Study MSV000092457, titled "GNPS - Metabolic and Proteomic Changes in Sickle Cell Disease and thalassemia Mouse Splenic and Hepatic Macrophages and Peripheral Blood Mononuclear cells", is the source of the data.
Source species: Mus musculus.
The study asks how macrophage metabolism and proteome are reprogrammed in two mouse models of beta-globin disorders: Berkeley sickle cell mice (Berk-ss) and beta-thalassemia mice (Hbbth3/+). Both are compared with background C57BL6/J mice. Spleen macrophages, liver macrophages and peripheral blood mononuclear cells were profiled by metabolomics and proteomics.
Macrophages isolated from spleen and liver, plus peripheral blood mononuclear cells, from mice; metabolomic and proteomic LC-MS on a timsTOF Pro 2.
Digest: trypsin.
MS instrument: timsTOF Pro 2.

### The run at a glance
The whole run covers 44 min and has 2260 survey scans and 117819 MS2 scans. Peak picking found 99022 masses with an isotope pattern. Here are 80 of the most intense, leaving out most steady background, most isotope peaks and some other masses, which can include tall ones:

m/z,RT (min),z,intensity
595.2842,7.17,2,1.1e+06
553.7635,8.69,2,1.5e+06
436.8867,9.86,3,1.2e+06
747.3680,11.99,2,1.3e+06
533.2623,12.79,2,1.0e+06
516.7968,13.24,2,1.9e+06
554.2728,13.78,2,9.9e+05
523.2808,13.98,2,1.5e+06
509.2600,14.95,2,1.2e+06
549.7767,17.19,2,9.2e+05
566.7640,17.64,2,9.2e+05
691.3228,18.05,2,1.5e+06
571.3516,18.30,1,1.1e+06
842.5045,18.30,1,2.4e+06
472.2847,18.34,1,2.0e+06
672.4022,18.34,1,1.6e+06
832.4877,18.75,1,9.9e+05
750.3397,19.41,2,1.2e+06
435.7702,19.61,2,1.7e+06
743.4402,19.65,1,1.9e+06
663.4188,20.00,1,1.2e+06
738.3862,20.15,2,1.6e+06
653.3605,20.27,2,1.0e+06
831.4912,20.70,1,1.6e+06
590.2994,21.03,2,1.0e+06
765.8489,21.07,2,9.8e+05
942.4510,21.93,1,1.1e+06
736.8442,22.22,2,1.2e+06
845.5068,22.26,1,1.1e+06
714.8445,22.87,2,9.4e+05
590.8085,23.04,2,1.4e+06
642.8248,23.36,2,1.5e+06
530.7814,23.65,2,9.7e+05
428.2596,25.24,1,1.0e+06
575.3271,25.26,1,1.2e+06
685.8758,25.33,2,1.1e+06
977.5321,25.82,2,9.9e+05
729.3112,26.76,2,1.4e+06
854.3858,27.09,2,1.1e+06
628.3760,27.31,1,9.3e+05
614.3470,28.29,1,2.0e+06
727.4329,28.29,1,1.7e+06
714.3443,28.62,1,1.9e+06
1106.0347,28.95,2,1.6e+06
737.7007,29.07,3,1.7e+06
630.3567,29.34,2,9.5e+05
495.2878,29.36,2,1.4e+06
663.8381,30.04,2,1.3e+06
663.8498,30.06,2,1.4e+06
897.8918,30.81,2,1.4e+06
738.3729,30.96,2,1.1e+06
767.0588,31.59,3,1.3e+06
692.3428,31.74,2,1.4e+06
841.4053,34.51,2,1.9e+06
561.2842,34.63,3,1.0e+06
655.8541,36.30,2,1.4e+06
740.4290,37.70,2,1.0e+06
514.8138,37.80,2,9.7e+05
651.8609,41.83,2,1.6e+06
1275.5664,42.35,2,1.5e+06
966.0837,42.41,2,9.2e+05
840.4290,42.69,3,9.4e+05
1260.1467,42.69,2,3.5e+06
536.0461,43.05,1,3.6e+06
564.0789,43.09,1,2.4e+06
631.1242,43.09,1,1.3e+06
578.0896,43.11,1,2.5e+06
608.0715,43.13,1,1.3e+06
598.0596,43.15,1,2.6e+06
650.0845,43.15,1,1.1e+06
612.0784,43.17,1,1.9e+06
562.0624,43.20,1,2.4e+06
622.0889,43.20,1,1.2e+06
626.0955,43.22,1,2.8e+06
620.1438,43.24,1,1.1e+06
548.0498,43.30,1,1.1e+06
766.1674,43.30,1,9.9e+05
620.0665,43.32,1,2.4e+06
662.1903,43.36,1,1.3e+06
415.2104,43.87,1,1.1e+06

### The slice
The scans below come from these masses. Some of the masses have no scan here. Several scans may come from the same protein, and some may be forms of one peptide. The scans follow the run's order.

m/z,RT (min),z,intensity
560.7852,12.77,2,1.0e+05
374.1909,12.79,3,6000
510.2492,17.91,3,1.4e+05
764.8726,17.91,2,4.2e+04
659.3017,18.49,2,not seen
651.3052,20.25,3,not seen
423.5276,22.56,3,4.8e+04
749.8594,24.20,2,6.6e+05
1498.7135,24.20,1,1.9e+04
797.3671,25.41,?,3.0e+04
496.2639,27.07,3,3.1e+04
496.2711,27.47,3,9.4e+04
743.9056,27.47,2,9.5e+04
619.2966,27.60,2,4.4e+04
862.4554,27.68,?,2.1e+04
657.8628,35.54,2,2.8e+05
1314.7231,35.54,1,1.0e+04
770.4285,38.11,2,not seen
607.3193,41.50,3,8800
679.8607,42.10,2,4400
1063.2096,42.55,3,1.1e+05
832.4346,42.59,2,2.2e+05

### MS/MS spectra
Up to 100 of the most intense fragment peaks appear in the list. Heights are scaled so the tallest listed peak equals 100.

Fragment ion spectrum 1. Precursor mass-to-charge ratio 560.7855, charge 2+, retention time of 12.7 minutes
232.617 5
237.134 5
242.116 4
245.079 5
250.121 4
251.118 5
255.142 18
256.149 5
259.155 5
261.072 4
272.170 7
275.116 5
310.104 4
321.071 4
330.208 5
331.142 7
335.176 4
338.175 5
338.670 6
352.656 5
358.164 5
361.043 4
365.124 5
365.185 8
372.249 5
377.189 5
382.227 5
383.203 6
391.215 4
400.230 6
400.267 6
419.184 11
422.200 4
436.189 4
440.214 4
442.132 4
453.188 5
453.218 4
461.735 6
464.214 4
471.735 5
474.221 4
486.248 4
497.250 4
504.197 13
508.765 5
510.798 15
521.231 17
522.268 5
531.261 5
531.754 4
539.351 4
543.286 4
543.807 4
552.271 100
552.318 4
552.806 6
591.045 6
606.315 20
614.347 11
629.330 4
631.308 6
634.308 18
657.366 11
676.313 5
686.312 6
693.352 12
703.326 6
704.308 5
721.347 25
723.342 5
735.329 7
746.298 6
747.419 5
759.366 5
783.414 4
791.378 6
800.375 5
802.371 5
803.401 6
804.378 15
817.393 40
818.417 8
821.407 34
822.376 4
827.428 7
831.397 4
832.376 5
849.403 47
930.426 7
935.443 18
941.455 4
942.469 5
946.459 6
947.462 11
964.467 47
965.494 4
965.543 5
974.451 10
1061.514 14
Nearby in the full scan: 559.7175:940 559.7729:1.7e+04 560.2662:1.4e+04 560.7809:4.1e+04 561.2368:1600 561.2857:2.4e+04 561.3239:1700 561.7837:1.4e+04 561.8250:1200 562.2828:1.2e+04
Ions assigned:
| m/z | ion |
|---|---|
| 272.170 | y2 |
| 400.230 | y3 |
| 657.366 | y6 |
| 817.393 | y7 |
| 964.467 | y8 |
| 464.214 | b3 |
| 521.231 | b4 |
| 634.308 | b5 |
| 721.347 | b6 |
| 849.403 | b7 |
| 946.459 | b8 |
| 255.142 | y2-17 |
| 383.203 | y3-17 |
| 800.375 | y7-17 |
| 474.221 | y8-17^2 |
| 504.197 | b4-17 |
| 703.326 | b6-18 |
| 704.308 | b6-17 |
| 352.656 | b6-17^2 |
| 831.397 | b7-18 |
| 832.376 | b7-17 |
| 606.315 | a5 |
| 693.352 | a6 |
| 821.407 | a7 |
| 552.271 | precursor-17^2 |
| 331.142 | int. C(cam)GL |
First choice: RFC(cam)GLSQPR (confident)
Protein: Eosinophil peroxidase (Epx, P49290)

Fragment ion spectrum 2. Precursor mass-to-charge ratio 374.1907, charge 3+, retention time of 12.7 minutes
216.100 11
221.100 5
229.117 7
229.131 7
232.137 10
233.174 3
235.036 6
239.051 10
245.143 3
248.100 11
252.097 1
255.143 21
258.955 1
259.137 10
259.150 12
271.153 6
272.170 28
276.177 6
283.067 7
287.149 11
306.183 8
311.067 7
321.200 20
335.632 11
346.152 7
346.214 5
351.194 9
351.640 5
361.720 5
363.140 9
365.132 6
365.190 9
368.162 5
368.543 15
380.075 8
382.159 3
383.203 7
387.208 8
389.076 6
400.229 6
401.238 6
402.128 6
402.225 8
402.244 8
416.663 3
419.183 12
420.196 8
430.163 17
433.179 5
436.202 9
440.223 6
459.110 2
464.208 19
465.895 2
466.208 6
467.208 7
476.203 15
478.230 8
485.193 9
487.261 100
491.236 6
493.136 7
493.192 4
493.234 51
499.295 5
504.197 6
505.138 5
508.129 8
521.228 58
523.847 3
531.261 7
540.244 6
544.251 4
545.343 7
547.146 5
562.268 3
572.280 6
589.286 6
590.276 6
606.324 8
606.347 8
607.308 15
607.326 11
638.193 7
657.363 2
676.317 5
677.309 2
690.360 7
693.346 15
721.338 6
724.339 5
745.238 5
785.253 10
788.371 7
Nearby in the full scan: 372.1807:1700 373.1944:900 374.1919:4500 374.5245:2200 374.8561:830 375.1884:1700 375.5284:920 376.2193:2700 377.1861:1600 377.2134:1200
The same neutral mass as scan 1, in a different charge state and at about the same time. Shared peaks include that scan's b3, b4, b6, y2, y3 and y6.
Ions assigned:
| m/z | ion |
|---|---|
| 272.170 | y2 |
| 400.229 | y3 |
| 487.261 | y4 |
| 657.363 | y6 |
| 464.208 | b3 |
| 521.228 | b4 |
| 721.338 | b6 |
| 255.143 | y2-17 |
| 383.203 | y3-17 |
| 287.149 | b2-17 |
| 504.197 | b4-17 |
| 276.177 | a2 |
| 493.234 | a4 |
| 693.346 | a6 |
First choice: RFC(cam)GLSQPR (confident)
Protein: Eosinophil peroxidase (Epx, P49290)

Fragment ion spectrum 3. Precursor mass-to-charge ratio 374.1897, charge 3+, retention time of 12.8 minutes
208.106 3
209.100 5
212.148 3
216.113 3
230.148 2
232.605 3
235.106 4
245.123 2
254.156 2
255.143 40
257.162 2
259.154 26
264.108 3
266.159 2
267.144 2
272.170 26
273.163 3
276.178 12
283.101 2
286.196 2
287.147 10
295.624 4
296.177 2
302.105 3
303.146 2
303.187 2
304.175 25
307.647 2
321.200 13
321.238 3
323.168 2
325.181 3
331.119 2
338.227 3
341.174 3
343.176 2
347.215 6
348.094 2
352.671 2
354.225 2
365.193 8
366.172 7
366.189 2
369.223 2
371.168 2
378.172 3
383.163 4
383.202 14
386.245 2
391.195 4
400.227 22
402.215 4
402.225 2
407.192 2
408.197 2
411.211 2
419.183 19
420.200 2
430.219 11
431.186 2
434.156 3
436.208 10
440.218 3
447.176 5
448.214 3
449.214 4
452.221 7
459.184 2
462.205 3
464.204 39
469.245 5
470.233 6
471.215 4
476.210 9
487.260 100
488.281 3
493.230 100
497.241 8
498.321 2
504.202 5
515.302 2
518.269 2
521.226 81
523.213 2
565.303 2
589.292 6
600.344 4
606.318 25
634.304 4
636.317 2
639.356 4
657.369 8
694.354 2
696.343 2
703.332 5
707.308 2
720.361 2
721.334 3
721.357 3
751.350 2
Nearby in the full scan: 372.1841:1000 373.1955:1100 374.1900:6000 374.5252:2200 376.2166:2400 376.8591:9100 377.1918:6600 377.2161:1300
The same precursor as scan 2 and at about the same time. Recurring here: scan 2's b3, b4, b6, y2, y3, y4 and y6.
Ions assigned:
| m/z | ion |
|---|---|
| 272.170 | y2 |
| 400.227 | y3 |
| 487.260 | y4 |
| 600.344 | y5 |
| 657.369 | y6 |
| 304.175 | b2 |
| 464.204 | b3 |
| 232.605 | b3^2 |
| 521.226 | b4 |
| 634.304 | b5 |
| 721.334 | b6 |
| 255.143 | y2-17 |
| 383.202 | y3-17 |
| 469.245 | y4-18 |
| 470.233 | y4-17 |
| 639.356 | y6-18 |
| 287.147 | b2-17 |
| 447.176 | b3-17 |
| 504.202 | b4-17 |
| 703.332 | b6-18 |
| 276.178 | a2 |
| 436.208 | a3 |
| 493.230 | a4 |
| 606.318 | a5 |
First choice: RFC(cam)GLSQPR (confident)
Protein: Eosinophil peroxidase (Epx, P49290)

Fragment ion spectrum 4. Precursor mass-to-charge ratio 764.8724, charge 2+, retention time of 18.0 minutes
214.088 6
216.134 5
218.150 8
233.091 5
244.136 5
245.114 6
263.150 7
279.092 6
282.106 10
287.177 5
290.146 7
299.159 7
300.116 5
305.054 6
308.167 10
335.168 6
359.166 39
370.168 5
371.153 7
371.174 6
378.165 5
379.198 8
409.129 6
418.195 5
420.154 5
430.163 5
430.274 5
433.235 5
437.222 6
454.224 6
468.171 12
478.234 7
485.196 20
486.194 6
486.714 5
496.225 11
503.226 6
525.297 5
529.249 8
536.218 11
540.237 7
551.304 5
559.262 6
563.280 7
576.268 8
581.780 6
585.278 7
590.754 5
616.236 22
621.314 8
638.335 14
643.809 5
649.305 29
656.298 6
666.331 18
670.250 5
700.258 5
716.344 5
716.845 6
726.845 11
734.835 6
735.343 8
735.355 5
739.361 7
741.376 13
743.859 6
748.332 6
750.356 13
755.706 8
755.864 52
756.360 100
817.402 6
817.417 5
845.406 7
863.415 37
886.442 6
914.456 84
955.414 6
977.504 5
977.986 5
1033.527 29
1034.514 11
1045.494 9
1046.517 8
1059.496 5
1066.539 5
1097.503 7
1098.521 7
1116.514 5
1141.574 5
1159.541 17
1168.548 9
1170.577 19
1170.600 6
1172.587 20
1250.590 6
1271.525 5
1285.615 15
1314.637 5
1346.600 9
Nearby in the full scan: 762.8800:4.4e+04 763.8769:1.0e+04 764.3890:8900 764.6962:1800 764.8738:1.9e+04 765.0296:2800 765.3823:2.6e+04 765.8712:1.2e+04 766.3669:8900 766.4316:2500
Ions assigned:
| m/z | ion |
|---|---|
| 863.415 | y7 |
| 1033.527 | y9 |
| 1170.577 | y10 |
| 1285.615 | y11 |
| 244.136 | b2 |
| 359.166 | b3 |
| 496.225 | b4 |
| 666.331 | b6 |
| 1097.503 | b10 |
| 1168.548 | b11 |
| 529.249 | y4-17 |
| 536.218 | b5-17 |
| 649.305 | b6-17 |
| 576.268 | b11-17^2 |
| 638.335 | a6 |
| 755.864 | precursor-18^2 |
| 756.360 | precursor-17^2 |
| 503.226 | int. PGYNA |
First choice: SRDHGLPGYNAWR (confident)
Protein: Eosinophil peroxidase (Epx, P49290) (or a close relative)

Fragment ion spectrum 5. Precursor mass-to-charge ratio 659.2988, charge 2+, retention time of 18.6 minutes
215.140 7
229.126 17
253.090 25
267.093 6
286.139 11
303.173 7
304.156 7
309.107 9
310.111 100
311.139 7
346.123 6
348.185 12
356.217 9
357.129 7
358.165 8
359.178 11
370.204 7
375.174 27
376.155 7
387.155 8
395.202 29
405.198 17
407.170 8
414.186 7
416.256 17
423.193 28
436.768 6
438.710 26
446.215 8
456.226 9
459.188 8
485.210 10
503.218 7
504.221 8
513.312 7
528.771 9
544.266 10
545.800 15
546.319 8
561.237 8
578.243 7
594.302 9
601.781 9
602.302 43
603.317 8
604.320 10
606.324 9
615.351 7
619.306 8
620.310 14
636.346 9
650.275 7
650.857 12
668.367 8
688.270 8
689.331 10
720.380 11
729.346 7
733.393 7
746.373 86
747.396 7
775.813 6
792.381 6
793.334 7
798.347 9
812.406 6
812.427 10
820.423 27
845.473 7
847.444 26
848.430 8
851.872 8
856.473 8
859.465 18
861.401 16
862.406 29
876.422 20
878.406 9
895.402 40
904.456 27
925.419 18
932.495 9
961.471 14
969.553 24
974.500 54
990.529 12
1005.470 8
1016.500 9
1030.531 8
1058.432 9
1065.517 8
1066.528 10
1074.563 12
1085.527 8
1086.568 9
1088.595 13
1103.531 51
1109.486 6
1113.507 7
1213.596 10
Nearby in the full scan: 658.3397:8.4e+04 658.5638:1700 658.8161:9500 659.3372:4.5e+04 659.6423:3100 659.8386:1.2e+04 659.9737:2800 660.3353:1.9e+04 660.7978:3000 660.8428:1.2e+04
Ions assigned:
| m/z | ion |
|---|---|
| 798.347 | y6 |
| 895.402 | y7 |
| 1065.517 | y9 |
| 601.781 | y10^2 |
| 253.090 | b2 |
| 310.111 | b3 |
| 423.193 | b4 |
| 925.419 | b9 |
| 375.174 | y2-18 |
| 376.155 | y2-17 |
| 561.237 | y4-17 |
| 395.202 | a4 |
| 1066.528 | y9+i |
First choice: DHGLPGYNAW(diox)R (fairly confident)
Protein: Eosinophil peroxidase (Epx, P49290) (or a close relative)

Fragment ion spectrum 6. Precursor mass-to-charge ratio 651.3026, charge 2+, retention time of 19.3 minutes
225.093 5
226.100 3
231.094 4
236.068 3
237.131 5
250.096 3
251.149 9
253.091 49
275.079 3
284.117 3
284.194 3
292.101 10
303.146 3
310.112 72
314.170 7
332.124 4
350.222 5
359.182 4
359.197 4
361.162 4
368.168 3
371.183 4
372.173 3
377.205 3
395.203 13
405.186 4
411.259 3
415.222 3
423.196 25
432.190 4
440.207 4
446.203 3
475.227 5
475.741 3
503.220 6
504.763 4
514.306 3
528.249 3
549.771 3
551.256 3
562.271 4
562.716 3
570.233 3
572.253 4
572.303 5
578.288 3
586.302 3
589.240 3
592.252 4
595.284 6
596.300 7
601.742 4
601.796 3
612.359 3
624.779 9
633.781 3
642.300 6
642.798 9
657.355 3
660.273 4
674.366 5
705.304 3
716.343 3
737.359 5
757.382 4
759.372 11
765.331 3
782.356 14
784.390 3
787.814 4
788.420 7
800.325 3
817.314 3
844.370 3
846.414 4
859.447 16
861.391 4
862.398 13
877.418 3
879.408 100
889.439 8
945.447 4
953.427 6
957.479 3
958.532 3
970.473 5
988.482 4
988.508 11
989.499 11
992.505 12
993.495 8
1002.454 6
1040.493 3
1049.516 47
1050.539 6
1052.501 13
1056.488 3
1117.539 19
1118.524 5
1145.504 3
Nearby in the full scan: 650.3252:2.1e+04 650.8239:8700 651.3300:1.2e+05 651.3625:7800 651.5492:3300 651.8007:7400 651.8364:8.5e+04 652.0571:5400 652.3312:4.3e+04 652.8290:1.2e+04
Compared with scan 5, this peptide measures about 15.99 Da lighter. Recurring here: that scan's b2, b3 and b4. Shifted by that mass: that scan's y6 to 782.356, y7 to 879.408, y9 to 1049.516.
Ions assigned:
| m/z | ion |
|---|---|
| 562.271 | y4 |
| 782.356 | y6 |
| 879.408 | y7 |
| 440.207 | y7^2 |
| 1049.516 | y9 |
| 253.091 | b2 |
| 310.112 | b3 |
| 423.196 | b4 |
| 359.182 | y2-18 |
| 765.331 | y6-17 |
| 292.101 | b3-18 |
| 405.186 | b4-18 |
| 395.203 | a4 |
| 642.300 | precursor-18^2 |
| 503.220 | int. PGYNA |
| 642.798 | precursor-18^2+i |
First choice: DHGLPGYNAW(ox)R (leaning)
Protein: Eosinophil peroxidase (Epx, P49290) (or a close relative), if the peptide is right

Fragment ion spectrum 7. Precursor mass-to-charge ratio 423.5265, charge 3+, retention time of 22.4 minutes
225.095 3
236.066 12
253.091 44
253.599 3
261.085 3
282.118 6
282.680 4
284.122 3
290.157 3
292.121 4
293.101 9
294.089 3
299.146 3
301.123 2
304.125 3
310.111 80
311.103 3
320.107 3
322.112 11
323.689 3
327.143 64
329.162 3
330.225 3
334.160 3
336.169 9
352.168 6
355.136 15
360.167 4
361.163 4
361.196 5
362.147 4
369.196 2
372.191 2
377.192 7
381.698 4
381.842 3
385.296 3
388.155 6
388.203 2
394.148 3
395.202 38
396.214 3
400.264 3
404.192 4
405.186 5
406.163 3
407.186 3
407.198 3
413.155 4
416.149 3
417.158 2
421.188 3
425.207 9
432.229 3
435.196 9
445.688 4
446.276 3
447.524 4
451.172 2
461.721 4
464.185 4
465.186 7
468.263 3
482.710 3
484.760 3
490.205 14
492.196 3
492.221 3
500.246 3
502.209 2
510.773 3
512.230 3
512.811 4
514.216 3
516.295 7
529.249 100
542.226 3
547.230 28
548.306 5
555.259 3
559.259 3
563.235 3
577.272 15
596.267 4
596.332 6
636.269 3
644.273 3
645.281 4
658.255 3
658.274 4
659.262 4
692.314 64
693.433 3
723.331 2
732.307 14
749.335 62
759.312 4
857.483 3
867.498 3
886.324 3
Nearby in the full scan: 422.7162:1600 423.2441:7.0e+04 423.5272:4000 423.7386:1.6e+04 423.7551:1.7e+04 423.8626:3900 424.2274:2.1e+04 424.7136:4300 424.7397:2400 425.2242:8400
Compared with scan 5, this peptide measures about 49.03 Da lighter. Shared peaks include scan 5's b2 and b3. Shifted by that mass: that scan's y6 to 749.335.
Ions assigned:
| m/z | ion |
|---|---|
| 361.196 | y2 |
| 432.229 | y3 |
| 529.249 | y4 |
| 692.314 | y5 |
| 749.335 | y6 |
| 253.091 | b2 |
| 310.111 | b3 |
| 577.272 | b6 |
| 512.230 | y4-17 |
| 732.307 | y6-17 |
| 500.246 | y9-17^2 |
| 405.186 | b4-18 |
| 559.259 | b6-18 |
| 445.688 | b9-18^2 |
| 225.095 | a2 |
| 282.118 | a3 |
| 261.085 | int. YN(-nh3) |
| 355.136 | int. N(-nh3)AW |
First choice: DHGLPGYN(-nh3)AWR (leaning)
Protein: Eosinophil peroxidase (Epx, P49290) (or a close relative), if the peptide is right

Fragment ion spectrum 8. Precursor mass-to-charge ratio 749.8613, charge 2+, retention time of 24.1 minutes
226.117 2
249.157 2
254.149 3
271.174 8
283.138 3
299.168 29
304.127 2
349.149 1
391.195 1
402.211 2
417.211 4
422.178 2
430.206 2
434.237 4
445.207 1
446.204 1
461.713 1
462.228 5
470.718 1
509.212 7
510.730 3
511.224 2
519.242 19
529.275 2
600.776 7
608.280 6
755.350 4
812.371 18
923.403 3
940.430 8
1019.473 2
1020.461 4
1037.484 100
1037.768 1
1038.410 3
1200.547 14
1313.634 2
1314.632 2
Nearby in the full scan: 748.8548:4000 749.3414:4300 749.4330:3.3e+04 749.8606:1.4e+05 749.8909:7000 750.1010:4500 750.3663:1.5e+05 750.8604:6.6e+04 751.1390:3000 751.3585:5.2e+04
Ions assigned:
| m/z | ion |
|---|---|
| 422.178 | y3 |
| 509.212 | y4 |
| 608.280 | y5 |
| 755.350 | y6 |
| 812.371 | y7 |
| 940.430 | y8 |
| 470.718 | y8^2 |
| 1037.484 | y9 |
| 519.242 | y9^2 |
| 1200.547 | y10 |
| 600.776 | y10^2 |
| 1313.634 | y11 |
| 299.168 | b3 |
| 462.228 | b4 |
| 923.403 | y8-17 |
| 461.713 | y8-18^2 |
| 1019.473 | y9-18 |
| 1020.461 | y9-17 |
| 510.730 | y9-17^2 |
| 445.207 | b4-17 |
| 271.174 | a3 |
| 434.237 | a4 |
| 226.117 | int. PQ |
| 283.138 | int. PQG |
| 391.195 | int. NIY |
| 430.206 | int. PQGF |
| 446.204 | int. YPQG |
| 529.275 | int. PQGFV |
| 1314.632 | y11+i |
First choice: ANIYPQGFVSC(cam)SR (confident)
Protein: Eosinophil peroxidase (Epx, P49290)

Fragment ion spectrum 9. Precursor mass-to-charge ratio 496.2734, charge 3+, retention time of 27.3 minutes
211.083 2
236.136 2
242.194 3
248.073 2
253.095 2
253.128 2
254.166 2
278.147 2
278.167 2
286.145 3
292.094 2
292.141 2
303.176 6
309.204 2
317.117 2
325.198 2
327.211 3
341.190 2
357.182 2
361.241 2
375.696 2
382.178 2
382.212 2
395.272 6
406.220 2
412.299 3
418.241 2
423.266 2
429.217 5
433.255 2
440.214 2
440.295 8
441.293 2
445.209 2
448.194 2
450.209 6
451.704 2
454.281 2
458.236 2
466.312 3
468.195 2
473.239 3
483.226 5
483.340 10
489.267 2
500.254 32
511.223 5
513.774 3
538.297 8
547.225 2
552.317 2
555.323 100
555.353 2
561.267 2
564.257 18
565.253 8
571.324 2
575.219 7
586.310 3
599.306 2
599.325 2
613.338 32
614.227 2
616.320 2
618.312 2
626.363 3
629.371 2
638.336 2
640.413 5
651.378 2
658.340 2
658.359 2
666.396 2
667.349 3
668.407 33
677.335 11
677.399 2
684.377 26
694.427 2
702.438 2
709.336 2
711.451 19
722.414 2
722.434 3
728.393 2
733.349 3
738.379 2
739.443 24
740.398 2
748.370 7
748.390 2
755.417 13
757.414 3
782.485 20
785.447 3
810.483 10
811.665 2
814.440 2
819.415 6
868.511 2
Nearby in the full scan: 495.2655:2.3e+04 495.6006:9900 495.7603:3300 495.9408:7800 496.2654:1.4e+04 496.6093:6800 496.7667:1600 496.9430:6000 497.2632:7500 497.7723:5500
Ions assigned:
| m/z | ion |
|---|---|
| 303.176 | y2 |
| 450.209 | y3 |
| 564.257 | y4 |
| 677.335 | y5 |
| 748.370 | y6 |
| 819.415 | y7 |
| 327.211 | b3 |
| 440.295 | b4 |
| 555.323 | b5 |
| 278.167 | b5^2 |
| 668.407 | b6 |
| 739.443 | b7 |
| 810.483 | b8 |
| 500.254 | y4-64 |
| 547.225 | y4-17 |
| 613.338 | y5-64 |
| 684.377 | y6-64 |
| 755.417 | y7-64 |
| 458.236 | y8-17^2 |
| 309.204 | b3-18 |
| 423.266 | b4-17 |
| 538.297 | b5-17 |
| 651.378 | b6-17 |
| 722.414 | b7-17 |
| 242.194 | a2 |
| 412.299 | a4 |
| 640.413 | a6 |
| 711.451 | a7 |
| 782.485 | a8 |
First choice: RIGLDLAALNM(ox)QR (confident)
Protein: Eosinophil peroxidase (Epx, P49290)

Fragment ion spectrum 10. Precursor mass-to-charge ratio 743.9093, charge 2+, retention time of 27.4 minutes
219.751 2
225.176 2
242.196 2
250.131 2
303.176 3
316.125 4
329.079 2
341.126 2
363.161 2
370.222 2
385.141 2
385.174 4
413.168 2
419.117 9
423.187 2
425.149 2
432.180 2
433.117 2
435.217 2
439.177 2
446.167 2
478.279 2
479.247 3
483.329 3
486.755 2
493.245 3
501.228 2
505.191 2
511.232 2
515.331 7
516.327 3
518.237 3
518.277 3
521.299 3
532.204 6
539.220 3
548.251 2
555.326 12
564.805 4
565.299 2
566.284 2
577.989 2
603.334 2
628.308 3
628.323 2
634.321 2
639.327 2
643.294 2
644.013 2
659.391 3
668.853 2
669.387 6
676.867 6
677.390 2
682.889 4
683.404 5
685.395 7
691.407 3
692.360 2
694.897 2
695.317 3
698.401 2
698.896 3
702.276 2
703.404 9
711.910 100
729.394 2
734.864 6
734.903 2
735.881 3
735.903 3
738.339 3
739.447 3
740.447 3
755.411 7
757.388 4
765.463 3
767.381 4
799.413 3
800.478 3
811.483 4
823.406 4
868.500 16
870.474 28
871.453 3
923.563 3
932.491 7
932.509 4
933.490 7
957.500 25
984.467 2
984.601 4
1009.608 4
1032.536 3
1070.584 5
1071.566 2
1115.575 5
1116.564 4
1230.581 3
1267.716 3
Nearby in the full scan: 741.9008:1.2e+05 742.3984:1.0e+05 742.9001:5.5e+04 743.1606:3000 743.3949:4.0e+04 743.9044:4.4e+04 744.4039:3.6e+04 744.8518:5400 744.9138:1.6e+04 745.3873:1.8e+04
The same neutral mass as scan 9, at another charge and at about the same time. The peaks in common include scan 9's b5, b7 and y2.
Ions assigned:
| m/z | ion |
|---|---|
| 303.176 | y2 |
| 932.491 | y8 |
| 555.326 | b5 |
| 739.447 | b7 |
| 370.222 | b7^2 |
| 923.563 | b9 |
| 755.411 | y7-64 |
| 868.500 | y8-64 |
| 242.196 | a2 |
| 711.910 | precursor-64^2 |
| 734.903 | precursor-18^2 |
| 933.490 | y8+i |
First choice: RIGLDLAALNM(ox)QR (fairly confident)
Protein: Eosinophil peroxidase (Epx, P49290)

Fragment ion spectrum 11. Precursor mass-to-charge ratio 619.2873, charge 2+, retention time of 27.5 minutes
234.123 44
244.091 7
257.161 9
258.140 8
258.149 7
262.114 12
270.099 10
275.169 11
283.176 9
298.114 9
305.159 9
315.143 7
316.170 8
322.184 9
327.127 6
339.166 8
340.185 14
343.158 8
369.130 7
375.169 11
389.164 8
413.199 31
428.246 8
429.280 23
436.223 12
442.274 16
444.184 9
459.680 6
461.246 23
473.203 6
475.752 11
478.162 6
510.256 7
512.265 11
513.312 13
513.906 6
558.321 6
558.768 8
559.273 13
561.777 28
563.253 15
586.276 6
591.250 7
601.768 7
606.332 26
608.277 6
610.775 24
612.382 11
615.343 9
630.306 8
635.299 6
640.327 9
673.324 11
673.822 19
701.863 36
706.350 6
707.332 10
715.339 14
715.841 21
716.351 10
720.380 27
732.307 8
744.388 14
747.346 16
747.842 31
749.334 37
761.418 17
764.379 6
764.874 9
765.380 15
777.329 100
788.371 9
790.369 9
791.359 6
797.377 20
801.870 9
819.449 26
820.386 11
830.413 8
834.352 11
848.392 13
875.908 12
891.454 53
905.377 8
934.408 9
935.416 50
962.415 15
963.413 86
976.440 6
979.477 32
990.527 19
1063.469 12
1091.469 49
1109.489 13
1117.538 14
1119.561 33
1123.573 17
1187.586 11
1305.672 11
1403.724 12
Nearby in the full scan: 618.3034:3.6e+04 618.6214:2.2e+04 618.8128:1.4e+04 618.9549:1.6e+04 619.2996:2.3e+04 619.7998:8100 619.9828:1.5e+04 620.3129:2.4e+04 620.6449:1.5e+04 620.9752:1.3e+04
Ions assigned:
| m/z | ion |
|---|---|
| 275.169 | y2 |
| 461.246 | y3 |
| 475.752 | y6^2 |
| 561.777 | y8^2 |
| 444.184 | b4 |
| 591.250 | b5 |
| 777.329 | b6 |
| 389.164 | b6^2 |
| 963.413 | b7 |
| 1091.469 | b8 |
| 257.161 | y2-18 |
| 258.149 | y2-17 |
| 630.306 | y4-17 |
| 473.203 | b7-18^2 |
| 563.253 | a5 |
| 749.334 | a6 |
| 935.416 | a7 |
| 1063.469 | a8 |
| 610.775 | precursor-17^2 |
First choice: DGDRFWWQK (confident)
Protein: Eosinophil peroxidase (Epx, P49290)
Probable co-eluting peptide: VGDAIPSVEVFEGEPGKK (3+, m/z 619.98): b4 343.158, y4 429.280, y5 558.321, y6 615.343, b7 640.327, y7 744.388, y8 891.454, y9 990.527, y10 1119.561, y12 1305.672

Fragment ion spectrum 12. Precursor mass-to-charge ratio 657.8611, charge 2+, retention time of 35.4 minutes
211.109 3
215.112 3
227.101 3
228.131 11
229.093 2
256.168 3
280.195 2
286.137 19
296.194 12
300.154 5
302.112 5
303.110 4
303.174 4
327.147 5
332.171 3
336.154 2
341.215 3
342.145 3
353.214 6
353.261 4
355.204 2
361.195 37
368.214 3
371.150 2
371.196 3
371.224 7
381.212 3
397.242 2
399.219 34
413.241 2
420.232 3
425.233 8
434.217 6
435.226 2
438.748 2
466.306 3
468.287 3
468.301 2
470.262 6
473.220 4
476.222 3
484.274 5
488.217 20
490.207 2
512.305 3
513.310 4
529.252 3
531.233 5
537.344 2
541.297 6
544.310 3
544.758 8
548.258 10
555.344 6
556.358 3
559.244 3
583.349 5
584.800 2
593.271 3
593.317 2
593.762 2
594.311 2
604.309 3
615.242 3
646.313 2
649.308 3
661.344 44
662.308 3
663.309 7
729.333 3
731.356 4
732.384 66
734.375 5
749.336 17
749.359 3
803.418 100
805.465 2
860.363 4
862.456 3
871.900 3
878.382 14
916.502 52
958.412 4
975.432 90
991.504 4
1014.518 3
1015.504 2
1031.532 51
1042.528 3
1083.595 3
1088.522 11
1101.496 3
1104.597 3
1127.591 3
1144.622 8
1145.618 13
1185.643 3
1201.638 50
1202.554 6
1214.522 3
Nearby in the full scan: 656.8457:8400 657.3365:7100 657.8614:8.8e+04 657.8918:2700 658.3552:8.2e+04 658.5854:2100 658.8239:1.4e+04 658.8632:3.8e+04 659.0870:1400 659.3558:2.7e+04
Ions assigned:
| m/z | ion |
|---|---|
| 303.174 | y2 |
| 434.217 | y3 |
| 548.258 | y4 |
| 661.344 | y5 |
| 732.384 | y6 |
| 803.418 | y7 |
| 916.502 | y8 |
| 1031.532 | y9 |
| 1144.622 | y10 |
| 1201.638 | y11 |
| 399.219 | b4 |
| 512.305 | b5 |
| 583.349 | b6 |
| 531.233 | y4-17 |
| 1014.518 | y9-17 |
| 1127.591 | y10-17 |
| 381.212 | b4-18 |
| 286.137 | int. GLD |
| 300.154 | int. DLA |
| 413.241 | int. LDLA |
First choice: IGLDLAALNMQR (confident)
Protein: Eosinophil peroxidase (Epx, P49290)

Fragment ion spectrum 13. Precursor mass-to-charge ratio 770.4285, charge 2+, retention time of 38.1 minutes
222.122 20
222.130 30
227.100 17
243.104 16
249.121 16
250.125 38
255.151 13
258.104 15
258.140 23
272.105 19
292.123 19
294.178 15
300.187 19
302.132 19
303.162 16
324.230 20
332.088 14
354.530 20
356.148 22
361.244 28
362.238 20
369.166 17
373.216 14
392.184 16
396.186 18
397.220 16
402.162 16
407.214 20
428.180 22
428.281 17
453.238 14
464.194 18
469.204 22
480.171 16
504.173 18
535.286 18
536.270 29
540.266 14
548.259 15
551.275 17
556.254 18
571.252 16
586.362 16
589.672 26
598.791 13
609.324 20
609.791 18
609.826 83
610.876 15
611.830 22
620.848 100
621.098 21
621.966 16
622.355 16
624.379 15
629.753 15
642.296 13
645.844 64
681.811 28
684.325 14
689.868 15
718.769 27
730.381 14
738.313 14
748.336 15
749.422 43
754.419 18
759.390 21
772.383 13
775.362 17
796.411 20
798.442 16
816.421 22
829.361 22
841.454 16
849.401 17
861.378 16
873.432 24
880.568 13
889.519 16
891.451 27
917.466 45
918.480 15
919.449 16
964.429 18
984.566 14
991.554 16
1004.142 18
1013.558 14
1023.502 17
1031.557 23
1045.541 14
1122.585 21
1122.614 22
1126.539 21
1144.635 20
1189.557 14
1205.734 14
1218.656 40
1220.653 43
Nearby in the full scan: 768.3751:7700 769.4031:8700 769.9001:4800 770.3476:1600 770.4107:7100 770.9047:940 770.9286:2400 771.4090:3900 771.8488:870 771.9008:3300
Ions assigned:
| m/z | ion |
|---|---|
| 373.216 | y3 |
| 759.390 | y7 |
| 816.421 | y8 |
| 917.466 | y9 |
| 620.848 | y12^2 |
| 397.220 | b3 |
| 611.830 | y12-18^2 |
First choice: WLPLITGSEGLPTR (fairly confident)
Protein: Cytosolic endo-beta-N-acetylglucosaminidase (Engase, Q8BX80)

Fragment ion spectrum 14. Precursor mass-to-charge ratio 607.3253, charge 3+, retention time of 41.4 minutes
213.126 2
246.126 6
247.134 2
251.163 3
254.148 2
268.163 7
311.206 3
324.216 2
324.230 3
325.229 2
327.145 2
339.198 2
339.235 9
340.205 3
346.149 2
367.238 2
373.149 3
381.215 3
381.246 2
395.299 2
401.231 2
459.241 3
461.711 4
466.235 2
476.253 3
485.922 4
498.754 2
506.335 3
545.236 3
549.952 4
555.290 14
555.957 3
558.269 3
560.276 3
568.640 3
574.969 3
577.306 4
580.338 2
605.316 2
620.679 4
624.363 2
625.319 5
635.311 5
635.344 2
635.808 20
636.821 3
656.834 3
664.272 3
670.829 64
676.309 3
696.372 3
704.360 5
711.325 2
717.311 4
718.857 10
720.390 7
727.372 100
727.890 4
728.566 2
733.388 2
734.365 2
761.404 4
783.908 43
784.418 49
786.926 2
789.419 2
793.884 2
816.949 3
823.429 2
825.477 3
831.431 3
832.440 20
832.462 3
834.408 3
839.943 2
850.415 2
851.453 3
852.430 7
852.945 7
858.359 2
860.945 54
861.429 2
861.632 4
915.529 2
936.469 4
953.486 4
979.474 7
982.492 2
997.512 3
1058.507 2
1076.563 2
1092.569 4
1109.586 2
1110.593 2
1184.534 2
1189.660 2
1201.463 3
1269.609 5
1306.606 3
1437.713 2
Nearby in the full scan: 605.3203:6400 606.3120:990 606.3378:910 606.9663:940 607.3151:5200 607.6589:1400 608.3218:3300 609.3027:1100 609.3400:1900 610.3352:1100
Ions assigned:
| m/z | ion |
|---|---|
| 720.390 | y5 |
| 498.754 | y7^2 |
| 1109.586 | y8 |
| 555.290 | y8^2 |
| 1269.609 | y9 |
| 635.311 | y9^2 |
| 670.829 | y10^2 |
| 727.372 | y11^2 |
| 783.908 | y12^2 |
| 832.440 | y13^2 |
| 860.945 | y14^2 |
| 254.148 | b3 |
| 367.238 | b4 |
| 823.429 | b14^2 |
| 979.474 | y7-17 |
| 1092.569 | y8-17 |
| 718.857 | y11-17^2 |
| 852.430 | y14-17^2 |
| 268.163 | int. GPL |
| 324.230 | int. PLL |
| 1110.593 | y8+i |
First choice: VGPLLAC(cam)LFENQFRR (confident)
Protein: Eosinophil peroxidase (Epx, P49290)

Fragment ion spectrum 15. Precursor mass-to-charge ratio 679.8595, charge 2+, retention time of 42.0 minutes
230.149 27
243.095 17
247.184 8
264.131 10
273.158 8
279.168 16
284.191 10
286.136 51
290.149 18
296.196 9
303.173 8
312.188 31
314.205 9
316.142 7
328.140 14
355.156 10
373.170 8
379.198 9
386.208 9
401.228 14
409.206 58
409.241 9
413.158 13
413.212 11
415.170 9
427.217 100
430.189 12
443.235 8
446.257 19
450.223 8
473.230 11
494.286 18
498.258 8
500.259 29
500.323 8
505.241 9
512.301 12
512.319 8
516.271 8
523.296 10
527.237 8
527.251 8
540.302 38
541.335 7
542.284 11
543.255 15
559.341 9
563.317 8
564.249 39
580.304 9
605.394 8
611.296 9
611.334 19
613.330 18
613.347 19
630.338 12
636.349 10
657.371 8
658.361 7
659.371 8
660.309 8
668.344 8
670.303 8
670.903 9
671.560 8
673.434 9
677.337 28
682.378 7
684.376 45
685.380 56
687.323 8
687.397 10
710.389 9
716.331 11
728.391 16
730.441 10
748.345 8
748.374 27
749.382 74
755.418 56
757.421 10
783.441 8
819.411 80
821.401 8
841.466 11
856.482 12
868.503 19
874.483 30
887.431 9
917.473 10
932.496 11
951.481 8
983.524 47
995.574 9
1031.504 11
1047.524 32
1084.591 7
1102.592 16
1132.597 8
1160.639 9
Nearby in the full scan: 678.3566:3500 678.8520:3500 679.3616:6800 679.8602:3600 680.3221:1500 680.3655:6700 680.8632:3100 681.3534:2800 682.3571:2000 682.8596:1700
Against scan 9, the neutral mass is about 128.09 Da lighter. The peaks in common include that scan's y2, y4, y5, y6 and y7. Moved by the same mass: that scan's b6 to 540.302 (b5 here), b8 to 682.378 (b7 here).
Ions assigned:
| m/z | ion |
|---|---|
| 303.173 | y2 |
| 564.249 | y4 |
| 677.337 | y5 |
| 748.374 | y6 |
| 819.411 | y7 |
| 932.496 | y8 |
| 1047.524 | y9 |
| 312.188 | b3 |
| 427.217 | b4 |
| 540.302 | b5 |
| 611.334 | b6 |
| 682.378 | b7 |
| 500.259 | y4-64 |
| 660.309 | y5-17 |
| 684.376 | y6-64 |
| 755.418 | y7-64 |
| 983.524 | y9-64 |
| 409.206 | b4-18 |
| 284.191 | a3 |
| 286.136 | int. GLD |
First choice: (fo)-IGLDLAALNM(ox)QR (fairly confident)
Protein: Eosinophil peroxidase (Epx, P49290)

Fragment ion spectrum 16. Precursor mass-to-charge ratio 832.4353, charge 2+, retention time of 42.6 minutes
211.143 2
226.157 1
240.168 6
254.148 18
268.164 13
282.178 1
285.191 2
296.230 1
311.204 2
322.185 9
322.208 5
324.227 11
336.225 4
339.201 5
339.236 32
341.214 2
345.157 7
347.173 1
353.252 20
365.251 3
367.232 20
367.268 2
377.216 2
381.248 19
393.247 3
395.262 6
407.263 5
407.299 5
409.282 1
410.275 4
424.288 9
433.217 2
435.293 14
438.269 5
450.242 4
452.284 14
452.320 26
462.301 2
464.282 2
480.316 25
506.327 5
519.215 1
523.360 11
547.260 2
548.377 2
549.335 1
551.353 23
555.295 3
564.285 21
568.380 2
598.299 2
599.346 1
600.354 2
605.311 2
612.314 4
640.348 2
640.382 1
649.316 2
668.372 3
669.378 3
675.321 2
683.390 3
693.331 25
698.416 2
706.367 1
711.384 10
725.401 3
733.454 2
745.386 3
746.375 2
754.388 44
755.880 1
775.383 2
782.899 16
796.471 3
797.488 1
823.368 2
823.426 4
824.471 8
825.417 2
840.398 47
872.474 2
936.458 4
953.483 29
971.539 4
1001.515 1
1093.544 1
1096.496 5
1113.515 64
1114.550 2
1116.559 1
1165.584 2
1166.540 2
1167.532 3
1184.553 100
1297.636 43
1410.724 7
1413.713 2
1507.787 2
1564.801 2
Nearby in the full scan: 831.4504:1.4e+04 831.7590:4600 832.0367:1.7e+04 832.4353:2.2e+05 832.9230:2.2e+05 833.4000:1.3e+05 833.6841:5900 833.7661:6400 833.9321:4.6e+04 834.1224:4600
Against scan 14, the neutral mass is about 156.10 Da lighter. Shared peaks include that scan's b3 and b4. Shifted by that mass, divided by the ion's charge: that scan's y5 to 564.285 (y4 here), y8 to 953.483 (y7 here), y9 to 1113.515 (y8 here), y11^2 to 649.316 (y10^2 here), y13^2 to 754.388 (y12^2 here).
Ions assigned:
| m/z | ion |
|---|---|
| 322.185 | y2 |
| 450.242 | y3 |
| 564.285 | y4 |
| 693.331 | y5 |
| 840.398 | y6 |
| 953.483 | y7 |
| 1113.515 | y8 |
| 1184.553 | y9 |
| 1297.636 | y10 |
| 649.316 | y10^2 |
| 1410.724 | y11 |
| 1507.787 | y12 |
| 754.388 | y12^2 |
| 1564.801 | y13 |
| 782.899 | y13^2 |
| 254.148 | b3 |
| 367.232 | b4 |
| 480.316 | b5 |
| 551.353 | b6 |
| 711.384 | b7 |
| 824.471 | b8 |
| 971.539 | b9 |
| 433.217 | y3-17 |
| 547.260 | y4-17 |
| 675.321 | y5-18 |
| 823.368 | y6-17 |
| 936.458 | y7-17 |
| 1096.496 | y8-17 |
| 1166.540 | y9-18 |
| 1167.532 | y9-17 |
| 745.386 | y12-18^2 |
| 462.301 | b5-18 |
| 226.157 | a3 |
| 339.236 | a4 |
| 452.320 | a5 |
| 523.360 | a6 |
| 683.390 | a7 |
| 796.471 | a8 |
| 823.426 | precursor-18^2 |
| 211.143 | int. PL |
| 268.164 | int. GPL |
| 324.227 | int. PLL |
| 345.157 | int. LAC(cam) |
| 381.248 | int. GPLL |
| 395.262 | int. PLLA |
| 519.215 | int. FENQ |
| 555.295 | int. PLLAC(cam) |
First choice: VGPLLAC(cam)LFENQFR (confident)
Protein: Eosinophil peroxidase (Epx, P49290)

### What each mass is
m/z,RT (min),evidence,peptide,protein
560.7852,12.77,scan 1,RFC(cam)GLSQPR,Epx
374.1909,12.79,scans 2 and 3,RFC(cam)GLSQPR,Epx
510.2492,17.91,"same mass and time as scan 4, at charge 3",SRDHGLPGYNAWR,Epx (or a close relative)
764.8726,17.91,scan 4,SRDHGLPGYNAWR,Epx (or a close relative)
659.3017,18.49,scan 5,DHGLPGYNAW(diox)R,Epx (or a close relative)
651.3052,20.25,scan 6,DHGLPGYNAW(ox)R (uncertain),"Epx (or a close relative), if the peptide is right"
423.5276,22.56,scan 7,DHGLPGYN(-nh3)AWR (uncertain),"Epx (or a close relative), if the peptide is right"
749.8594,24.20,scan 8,ANIYPQGFVSC(cam)SR,Epx
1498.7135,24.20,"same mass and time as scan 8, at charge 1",ANIYPQGFVSC(cam)SR,Epx
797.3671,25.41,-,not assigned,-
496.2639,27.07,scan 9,RIGLDLAALNM(ox)QR,Epx
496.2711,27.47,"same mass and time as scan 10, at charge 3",RIGLDLAALNM(ox)QR,Epx
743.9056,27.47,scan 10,RIGLDLAALNM(ox)QR,Epx
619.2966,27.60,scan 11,DGDRFWWQK,Epx
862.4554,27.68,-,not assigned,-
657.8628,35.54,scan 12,IGLDLAALNMQR,Epx
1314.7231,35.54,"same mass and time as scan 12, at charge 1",IGLDLAALNMQR,Epx
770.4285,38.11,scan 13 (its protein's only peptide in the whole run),WLPLITGSEGLPTR,Engase (rests on one peptide)
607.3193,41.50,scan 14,VGPLLAC(cam)LFENQFRR,Epx
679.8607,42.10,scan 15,(fo)-IGLDLAALNM(ox)QR,Epx
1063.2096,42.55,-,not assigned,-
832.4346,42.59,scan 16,VGPLLAC(cam)LFENQFR,Epx

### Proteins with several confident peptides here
- Scans 1, 2, 3, 4, 5, 8, 9, 10, 11, 12, 14, 15 and 16: 9 peptides of Eosinophil peroxidase (Epx, P49290). These scans cover residues 551-585, 630-644, 647-655 and 692-704 of its 716 residues. 2 of the peptides could also come from a close relative. Scans 6 and 7 may belong here too.